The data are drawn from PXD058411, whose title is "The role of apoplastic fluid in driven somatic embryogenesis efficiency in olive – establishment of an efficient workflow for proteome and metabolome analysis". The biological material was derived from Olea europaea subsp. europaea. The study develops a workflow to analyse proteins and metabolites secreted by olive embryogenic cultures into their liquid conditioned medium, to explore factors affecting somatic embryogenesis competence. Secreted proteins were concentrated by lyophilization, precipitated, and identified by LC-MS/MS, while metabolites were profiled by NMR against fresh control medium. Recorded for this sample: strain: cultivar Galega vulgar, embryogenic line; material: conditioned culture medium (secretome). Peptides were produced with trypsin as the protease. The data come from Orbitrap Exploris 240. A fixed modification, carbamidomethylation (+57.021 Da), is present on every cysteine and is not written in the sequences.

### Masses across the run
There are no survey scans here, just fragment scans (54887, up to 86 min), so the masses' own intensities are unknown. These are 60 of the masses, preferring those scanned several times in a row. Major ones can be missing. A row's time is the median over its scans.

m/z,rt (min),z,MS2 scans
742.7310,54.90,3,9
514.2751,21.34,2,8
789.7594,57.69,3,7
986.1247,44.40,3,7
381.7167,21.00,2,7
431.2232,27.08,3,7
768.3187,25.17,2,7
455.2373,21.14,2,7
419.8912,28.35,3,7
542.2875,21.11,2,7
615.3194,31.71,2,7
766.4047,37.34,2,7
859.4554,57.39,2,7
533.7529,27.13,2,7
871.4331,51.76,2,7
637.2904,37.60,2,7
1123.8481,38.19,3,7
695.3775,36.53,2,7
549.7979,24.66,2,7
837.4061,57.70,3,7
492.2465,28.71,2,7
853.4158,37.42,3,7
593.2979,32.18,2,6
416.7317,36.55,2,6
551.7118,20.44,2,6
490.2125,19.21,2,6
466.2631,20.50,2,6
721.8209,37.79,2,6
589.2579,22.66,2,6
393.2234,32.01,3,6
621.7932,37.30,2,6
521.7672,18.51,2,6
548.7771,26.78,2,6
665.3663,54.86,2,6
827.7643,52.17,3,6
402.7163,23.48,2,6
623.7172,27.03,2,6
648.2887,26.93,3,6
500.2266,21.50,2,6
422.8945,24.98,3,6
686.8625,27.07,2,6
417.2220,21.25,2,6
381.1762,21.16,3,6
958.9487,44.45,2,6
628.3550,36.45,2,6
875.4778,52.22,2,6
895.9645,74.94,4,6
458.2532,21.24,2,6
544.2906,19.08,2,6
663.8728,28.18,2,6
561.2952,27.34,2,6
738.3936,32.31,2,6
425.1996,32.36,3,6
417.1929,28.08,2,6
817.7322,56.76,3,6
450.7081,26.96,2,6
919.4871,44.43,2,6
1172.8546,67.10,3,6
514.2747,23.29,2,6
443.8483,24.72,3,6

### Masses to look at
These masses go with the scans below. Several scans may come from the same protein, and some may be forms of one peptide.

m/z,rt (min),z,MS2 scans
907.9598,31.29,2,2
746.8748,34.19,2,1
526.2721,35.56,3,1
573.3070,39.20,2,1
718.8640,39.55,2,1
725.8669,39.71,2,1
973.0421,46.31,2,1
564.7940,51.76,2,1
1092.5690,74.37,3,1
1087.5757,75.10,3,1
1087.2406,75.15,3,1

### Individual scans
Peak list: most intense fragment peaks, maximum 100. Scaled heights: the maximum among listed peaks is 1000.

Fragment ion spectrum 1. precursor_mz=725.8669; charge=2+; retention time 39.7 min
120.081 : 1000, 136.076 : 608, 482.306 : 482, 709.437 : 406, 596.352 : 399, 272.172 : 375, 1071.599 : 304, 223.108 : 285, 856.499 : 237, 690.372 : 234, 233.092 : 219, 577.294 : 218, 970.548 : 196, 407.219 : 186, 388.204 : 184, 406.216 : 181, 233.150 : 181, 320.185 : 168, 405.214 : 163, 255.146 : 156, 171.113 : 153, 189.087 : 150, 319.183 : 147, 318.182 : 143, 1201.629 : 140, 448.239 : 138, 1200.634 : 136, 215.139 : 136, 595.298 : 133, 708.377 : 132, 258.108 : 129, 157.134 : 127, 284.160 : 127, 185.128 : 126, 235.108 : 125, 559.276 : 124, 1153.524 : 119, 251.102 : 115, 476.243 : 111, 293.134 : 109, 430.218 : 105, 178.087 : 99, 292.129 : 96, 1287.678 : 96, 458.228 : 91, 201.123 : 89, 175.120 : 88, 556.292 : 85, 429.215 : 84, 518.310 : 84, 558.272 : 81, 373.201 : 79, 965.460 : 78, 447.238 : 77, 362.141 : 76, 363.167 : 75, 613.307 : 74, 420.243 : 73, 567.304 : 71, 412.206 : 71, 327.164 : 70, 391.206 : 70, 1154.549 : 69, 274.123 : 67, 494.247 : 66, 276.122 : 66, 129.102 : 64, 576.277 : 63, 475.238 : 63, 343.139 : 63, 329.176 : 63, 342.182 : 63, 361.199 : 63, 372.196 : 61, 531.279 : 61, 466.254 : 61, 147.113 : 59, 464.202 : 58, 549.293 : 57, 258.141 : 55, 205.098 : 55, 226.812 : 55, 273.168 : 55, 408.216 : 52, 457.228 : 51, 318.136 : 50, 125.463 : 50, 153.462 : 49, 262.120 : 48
Peptide: YSETNFLNPIPR (secure, 99%)
Protein: a variant or close relative of Cysteine-rich receptor kinase 2 (OLEA9_A100079, A0A8S0TE27)
Peak annotations:
Imm-F	120.081
Imm-Y	136.076
y4	482.306
y6	709.437
y5	596.352
y2	272.172
y9	1071.599
a2	223.108
y7	856.499
b2-H2O	233.092
y8	970.548
y2-NH3	255.146
y10 isotope	1201.629
y10	1200.634
b2	251.102
y11	1287.678
y1	175.120
b3-H2O	362.141
internal-TNF	363.167
y7-NH3++	420.243
internal-NF	262.120

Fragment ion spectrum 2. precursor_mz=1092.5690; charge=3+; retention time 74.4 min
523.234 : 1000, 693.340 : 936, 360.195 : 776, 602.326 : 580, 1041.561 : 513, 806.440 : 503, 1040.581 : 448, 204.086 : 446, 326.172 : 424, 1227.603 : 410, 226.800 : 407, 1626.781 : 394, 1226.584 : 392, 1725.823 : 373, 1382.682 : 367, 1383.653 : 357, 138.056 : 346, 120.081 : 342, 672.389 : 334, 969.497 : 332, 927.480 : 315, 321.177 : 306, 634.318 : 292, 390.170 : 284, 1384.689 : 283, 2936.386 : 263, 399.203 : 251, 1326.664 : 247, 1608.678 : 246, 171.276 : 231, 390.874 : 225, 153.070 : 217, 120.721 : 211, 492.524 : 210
Peptide: LVM(ox)LEPLDLPGMLIVDQGVEQYLGISDSSK (probable, 90%)
Protein: Uncharacterized protein LOC105163554 (OLEA9_A119820, A0A8S0PKQ2)
Peak annotations:
y5	523.234
y7	693.340
b3	360.195
b5	602.326
y8	806.440
b9	1040.581
internal-PLD	326.172
y11	1226.584
y13	1382.682
y9	969.497
b8	927.480
y3	321.177
internal-M(ox)LE	390.170

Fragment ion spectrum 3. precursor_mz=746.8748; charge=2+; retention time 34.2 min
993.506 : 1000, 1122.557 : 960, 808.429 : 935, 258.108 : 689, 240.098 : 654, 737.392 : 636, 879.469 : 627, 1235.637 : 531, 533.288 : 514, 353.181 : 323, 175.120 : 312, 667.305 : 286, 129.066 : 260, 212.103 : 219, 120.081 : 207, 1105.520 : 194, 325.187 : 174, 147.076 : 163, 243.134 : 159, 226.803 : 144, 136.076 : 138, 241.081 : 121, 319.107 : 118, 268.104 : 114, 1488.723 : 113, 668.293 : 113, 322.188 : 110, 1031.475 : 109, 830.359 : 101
Peptide: EQIENAASTLNFR (secure, 99%)
Protein: Uncharacterized protein LOC105163554 (OLEA9_A119820, A0A8S0PKQ2)
Peak annotations:
y9	993.506
y10	1122.557
y7	808.429
b2	258.108
b2-H2O	240.098
y6	737.392
y8	879.469
y11	1235.637
b3-H2O	353.181
y1	175.120
b6-H2O	667.305
Imm-F	120.081
y10-NH3	1105.520
internal-IE	243.134
b2-NH3	241.081
b6-NH3	668.293
y2	322.188

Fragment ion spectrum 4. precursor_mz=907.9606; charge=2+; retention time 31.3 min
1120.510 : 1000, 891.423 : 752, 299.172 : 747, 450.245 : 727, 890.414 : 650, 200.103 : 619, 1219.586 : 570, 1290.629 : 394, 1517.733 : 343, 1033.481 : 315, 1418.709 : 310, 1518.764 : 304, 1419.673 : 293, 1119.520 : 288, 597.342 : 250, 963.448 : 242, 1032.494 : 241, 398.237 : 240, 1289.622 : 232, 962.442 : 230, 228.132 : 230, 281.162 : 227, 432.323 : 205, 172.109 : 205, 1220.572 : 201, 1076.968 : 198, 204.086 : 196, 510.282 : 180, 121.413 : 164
Peptide: QAVVQAVSAAPNNN(deam)GFAR (probable, 95%)
Protein: Cysteine-rich receptor kinase 2 (OLEA9_A100079, A0A8S0TE27)
Peak annotations:
b3	299.172
y4	450.245
y8	890.414
b2	200.103
y11	1119.520
b6	597.342
y10	1032.494
b4	398.237
y13	1289.622
internal-VQ	228.132
b3-H2O	281.162
a2	172.109

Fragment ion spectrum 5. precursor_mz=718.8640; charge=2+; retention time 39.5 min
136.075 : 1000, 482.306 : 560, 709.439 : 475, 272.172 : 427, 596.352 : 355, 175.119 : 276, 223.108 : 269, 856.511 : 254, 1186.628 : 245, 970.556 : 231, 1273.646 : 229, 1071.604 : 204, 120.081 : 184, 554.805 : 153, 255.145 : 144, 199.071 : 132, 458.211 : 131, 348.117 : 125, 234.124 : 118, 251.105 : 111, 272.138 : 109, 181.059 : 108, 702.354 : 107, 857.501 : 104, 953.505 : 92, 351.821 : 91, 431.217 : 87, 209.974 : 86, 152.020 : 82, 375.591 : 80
Peptide: YSDTNFLNPIPR (secure, 99%)
Protein: Cysteine-rich receptor kinase 2 (OLEA9_A100079, A0A8S0TE27)
Peak annotations:
Imm-Y	136.075
y4	482.306
y6	709.439
y2	272.172
y5	596.352
y1	175.119
a2	223.108
y7	856.511
y10	1186.628
y8	970.556
y11	1273.646
y9	1071.604
Imm-F	120.081
y2-NH3	255.145
b3-H2O	348.117
b2	251.105
y8-NH3	953.505

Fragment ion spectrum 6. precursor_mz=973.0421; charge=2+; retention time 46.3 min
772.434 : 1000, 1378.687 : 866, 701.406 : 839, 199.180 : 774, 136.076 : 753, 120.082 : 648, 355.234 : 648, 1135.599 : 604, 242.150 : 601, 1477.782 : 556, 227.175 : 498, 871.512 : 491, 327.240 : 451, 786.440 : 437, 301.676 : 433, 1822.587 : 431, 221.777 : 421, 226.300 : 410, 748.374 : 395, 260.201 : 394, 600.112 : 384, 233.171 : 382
Peptide: ILAGLVDQYTVAGNAQALK (secure, 99%)
Protein: Uncharacterized protein LOC105163554 (OLEA9_A119820, A0A8S0PKQ2)
Peak annotations:
y8	772.434
y13	1378.687
y7	701.406
a2	199.180
Imm-Y	136.076
b4	355.234
y11	1135.599
internal-LAG	242.150
y14	1477.782
b2	227.175
y9	871.512
a4	327.240
y2	260.201

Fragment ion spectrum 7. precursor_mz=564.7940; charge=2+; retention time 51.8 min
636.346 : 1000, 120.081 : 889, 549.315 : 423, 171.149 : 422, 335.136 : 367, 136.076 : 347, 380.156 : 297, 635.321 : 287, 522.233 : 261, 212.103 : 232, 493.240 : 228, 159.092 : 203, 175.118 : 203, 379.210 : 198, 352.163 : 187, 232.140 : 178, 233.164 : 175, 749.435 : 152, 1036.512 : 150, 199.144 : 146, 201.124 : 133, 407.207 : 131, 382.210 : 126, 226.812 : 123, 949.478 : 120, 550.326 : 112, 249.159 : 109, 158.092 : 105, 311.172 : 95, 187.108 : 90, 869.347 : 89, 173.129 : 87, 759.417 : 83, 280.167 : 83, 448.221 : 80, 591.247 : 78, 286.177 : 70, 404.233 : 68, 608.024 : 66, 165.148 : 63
Peptide: (pyro)-QGPNLSGLFGR (secure, 99%)
Protein: Cytochrome c (OLEA9_A008810, A0A8S0P701)
Peak annotations:
y6	636.346
Imm-F	120.081
y5	549.315
b4	380.156
internal-PN	212.103
b5	493.240
y1	175.118
y3	379.210
a4	352.163
y2	232.140
y7	749.435
internal-LS	201.124
internal-GPNL	382.210
y1-NH3	158.092
internal-LS-CO	173.129

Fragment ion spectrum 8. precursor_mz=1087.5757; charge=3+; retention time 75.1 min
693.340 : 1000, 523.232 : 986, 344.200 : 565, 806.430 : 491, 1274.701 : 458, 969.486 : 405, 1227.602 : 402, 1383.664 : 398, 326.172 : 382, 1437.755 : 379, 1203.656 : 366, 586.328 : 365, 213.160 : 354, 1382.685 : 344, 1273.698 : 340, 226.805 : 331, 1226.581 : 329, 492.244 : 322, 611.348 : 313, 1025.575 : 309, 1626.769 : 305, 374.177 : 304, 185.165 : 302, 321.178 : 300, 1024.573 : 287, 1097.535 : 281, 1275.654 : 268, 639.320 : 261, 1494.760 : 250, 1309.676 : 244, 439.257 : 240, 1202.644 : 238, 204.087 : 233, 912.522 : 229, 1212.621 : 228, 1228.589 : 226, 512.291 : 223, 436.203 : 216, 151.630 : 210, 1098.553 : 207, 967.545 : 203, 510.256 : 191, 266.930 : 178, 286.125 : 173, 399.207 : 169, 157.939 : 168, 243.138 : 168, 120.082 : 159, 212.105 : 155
Peptide: LVMLEPLDLPGMLIVDQGVEQYLGISDSSK as its M+1 isotope (probable, 85%) or LVMLEPLDLPGMLIVDQ(deam)GVEQYLGISDSSK (outside chance, 5%)
The extra dalton could be deamidation or an isotope peak.
Protein: Uncharacterized protein LOC105163554 (OLEA9_A119820, A0A8S0PKQ2)
Peak annotations under the best match:
y7	693.340
y5	523.232
b3	344.200
y8	806.430
y9	969.486
internal-PLD	326.172
b5	586.328
b2	213.160
y13	1382.685
y11	1226.581
b9 isotope	1025.575
internal-MLE	374.177
a2	185.165
y3	321.178
b9	1024.573
y10	1097.535
b12	1309.676
internal-PLDL	439.257
internal-PGMLI	512.291
y4	436.203
internal-LPGM	399.207

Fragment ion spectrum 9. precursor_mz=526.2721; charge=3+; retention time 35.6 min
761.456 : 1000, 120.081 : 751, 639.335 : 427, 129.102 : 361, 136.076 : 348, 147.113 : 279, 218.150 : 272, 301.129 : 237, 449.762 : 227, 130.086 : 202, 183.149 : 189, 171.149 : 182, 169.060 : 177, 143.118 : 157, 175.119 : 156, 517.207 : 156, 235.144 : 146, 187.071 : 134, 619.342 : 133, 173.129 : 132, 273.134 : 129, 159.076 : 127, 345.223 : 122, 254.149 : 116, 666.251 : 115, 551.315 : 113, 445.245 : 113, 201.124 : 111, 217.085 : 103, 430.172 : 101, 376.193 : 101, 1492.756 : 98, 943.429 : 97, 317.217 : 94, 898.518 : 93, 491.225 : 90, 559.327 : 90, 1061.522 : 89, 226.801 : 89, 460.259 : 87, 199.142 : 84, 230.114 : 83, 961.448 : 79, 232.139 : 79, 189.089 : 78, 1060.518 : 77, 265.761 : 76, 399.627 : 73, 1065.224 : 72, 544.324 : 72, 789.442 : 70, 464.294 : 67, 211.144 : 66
Peptide: EGLSEYHPISFVAK (secure, 99%)
Protein: Uncharacterized protein LOC105163554 (OLEA9_A119820, A0A8S0PKQ2)
Peak annotations:
y7	761.456
Imm-F	120.081
y11++	639.335
y1-H2O	129.102
Imm-Y	136.076
y1	147.113
y2	218.150
internal-YH	301.129
y8++	449.762
y1-NH3	130.086
internal-PI-CO	183.149
b2-H2O	169.060
internal-SEYH	517.207
b2	187.071
internal-YH-CO	273.134
a2	159.076
y5	551.315
internal-PISF	445.245
y2-NH3	201.124
internal-EYH	430.172
y3	317.217
y8	898.518
y4	464.294
internal-PI	211.144

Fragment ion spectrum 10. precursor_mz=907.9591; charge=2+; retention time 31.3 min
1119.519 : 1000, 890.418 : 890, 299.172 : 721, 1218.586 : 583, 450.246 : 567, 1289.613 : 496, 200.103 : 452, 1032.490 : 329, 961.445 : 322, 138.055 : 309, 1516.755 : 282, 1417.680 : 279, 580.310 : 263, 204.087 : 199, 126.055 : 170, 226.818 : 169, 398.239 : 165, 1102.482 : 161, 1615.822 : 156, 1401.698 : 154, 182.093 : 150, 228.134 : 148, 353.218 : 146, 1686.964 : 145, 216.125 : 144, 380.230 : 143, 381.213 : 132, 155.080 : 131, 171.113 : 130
Same precursor as scan 4 and at about the same time. Shared peaks include scan 4's b2, b3, b4, y4, y8, y10, y11 and y13.
Peptide: QAVVQAVSAAPNNN(deam)GFAR (probable, 95%)
Protein: Cysteine-rich receptor kinase 2 (OLEA9_A100079, A0A8S0TE27)
Peak annotations:
y11	1119.519
y8	890.418
b3	299.172
y12	1218.586
y4	450.246
y13	1289.613
b2	200.103
y10	1032.490
y9	961.445
y15	1516.755
y14	1417.680
b6-NH3	580.310
b4	398.239
y11-NH3	1102.482
y16	1615.822
b2-H2O	182.093
internal-VQ	228.134
b4-H2O	380.230
b4-NH3	381.213
internal-AV	171.113

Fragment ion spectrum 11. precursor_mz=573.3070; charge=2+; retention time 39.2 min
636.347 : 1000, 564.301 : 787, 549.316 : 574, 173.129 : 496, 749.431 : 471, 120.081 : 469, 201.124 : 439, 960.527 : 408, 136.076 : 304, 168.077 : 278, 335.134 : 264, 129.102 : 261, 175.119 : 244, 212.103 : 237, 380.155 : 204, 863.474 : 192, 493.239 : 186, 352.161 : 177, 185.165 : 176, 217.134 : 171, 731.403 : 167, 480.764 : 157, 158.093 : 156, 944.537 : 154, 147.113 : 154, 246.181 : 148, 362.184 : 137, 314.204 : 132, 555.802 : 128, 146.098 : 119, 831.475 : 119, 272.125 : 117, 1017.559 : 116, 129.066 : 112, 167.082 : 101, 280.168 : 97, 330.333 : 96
Relative to scan 7, this peptide measures about 17.03 Da heavier. The peaks in common include scan 7's y1, y5, y6 and y7.
Peptide: QGPNLSGLFGR (secure, 99%)
Protein: Cytochrome c (OLEA9_A008810, A0A8S0P701)
Peak annotations:
y6	636.347
parent-H2O++	564.301
y5	549.316
internal-LS-CO	173.129
y7	749.431
Imm-F	120.081
internal-LS	201.124
y9	960.527
b2-H2O	168.077
y1	175.119
internal-PN	212.103
b4-NH3	380.155
y8	863.474
b5-NH3	493.239
y9++	480.764
a2	158.093
y3-NH3	362.184

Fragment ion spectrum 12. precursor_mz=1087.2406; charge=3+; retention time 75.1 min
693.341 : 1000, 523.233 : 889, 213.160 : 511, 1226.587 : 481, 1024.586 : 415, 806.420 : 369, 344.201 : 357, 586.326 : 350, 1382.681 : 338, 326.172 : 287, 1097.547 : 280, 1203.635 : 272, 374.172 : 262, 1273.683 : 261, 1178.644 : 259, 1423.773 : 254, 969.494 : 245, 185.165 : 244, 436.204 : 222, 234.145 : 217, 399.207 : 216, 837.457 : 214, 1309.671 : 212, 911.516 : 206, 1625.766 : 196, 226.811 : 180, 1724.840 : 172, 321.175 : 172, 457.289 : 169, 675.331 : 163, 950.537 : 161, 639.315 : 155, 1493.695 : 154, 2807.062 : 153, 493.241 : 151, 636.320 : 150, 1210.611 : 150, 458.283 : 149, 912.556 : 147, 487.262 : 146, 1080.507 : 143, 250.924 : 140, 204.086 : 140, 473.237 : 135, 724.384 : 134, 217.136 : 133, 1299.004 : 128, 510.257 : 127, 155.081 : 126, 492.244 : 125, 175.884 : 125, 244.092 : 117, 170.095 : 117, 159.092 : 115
Compared with scan 2, this peptide measures about 15.99 Da lighter. Shared peaks include that scan's y3, y5, y7, y9, y11 and y13. Moved by the same mass: scan 2's b3 to 344.201, b9 to 1024.586.
Peptide: LVMLEPLDLPGMLIVDQGVEQYLGISDSSK (secure, 99%)
Protein: Uncharacterized protein LOC105163554 (OLEA9_A119820, A0A8S0PKQ2)
Peak annotations:
y7	693.341
y5	523.233
b2	213.160
y11	1226.587
b9	1024.586
y8	806.420
b3	344.201
b5	586.326
y13	1382.681
internal-PLD	326.172
y10	1097.547
internal-MLE	374.172
b11	1178.644
y9	969.494
a2	185.165
y4	436.204
y2	234.145
internal-LPGM	399.207
b12	1309.671
y15	1625.766
y16	1724.840
y3	321.175
b4	457.289
y7-H2O	675.331
y14-NH3	1493.695
y6	636.320
y10-NH3	1080.507
internal-PG	155.081
internal-DQ	244.092

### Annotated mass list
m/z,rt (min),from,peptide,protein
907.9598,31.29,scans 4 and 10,QAVVQAVSAAPNNN(deam)GFAR,Cysteine-rich receptor kinase 2 (A0A8S0TE27)
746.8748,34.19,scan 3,EQIENAASTLNFR,Uncharacterized protein LOC105163554 (A0A8S0PKQ2)
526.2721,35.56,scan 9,EGLSEYHPISFVAK,Uncharacterized protein LOC105163554 (A0A8S0PKQ2)
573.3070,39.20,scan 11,QGPNLSGLFGR,Cytochrome c (A0A8S0P701)
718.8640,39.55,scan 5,YSDTNFLNPIPR,Cysteine-rich receptor kinase 2 (A0A8S0TE27)
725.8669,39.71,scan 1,YSETNFLNPIPR,a variant or close relative of Cysteine-rich receptor kinase 2 (A0A8S0TE27)
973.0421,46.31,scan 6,ILAGLVDQYTVAGNAQALK,Uncharacterized protein LOC105163554 (A0A8S0PKQ2)
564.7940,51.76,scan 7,(pyro)-QGPNLSGLFGR,Cytochrome c (A0A8S0P701)
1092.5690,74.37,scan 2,LVM(ox)LEPLDLPGMLIVDQGVEQYLGISDSSK,Uncharacterized protein LOC105163554 (A0A8S0PKQ2)
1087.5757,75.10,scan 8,LVMLEPLDLPGMLIVDQGVEQYLGISDSSK as its M+1 isotope,Uncharacterized protein LOC105163554 (A0A8S0PKQ2)
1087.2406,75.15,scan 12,LVMLEPLDLPGMLIVDQGVEQYLGISDSSK,Uncharacterized protein LOC105163554 (A0A8S0PKQ2)

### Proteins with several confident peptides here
- Scans 1, 4, 5 and 10: 3 peptides of Cysteine-rich receptor kinase 2 (OLEA9_A100079, A0A8S0TE27) or of its close relatives.
- Scans 2, 3, 6, 8, 9 and 12: 4 peptides of Uncharacterized protein LOC105163554 (OLEA9_A119820, A0A8S0PKQ2). These scans cover residues 236-254, 545-557, 725-754 and 819-832 of its 859 residues.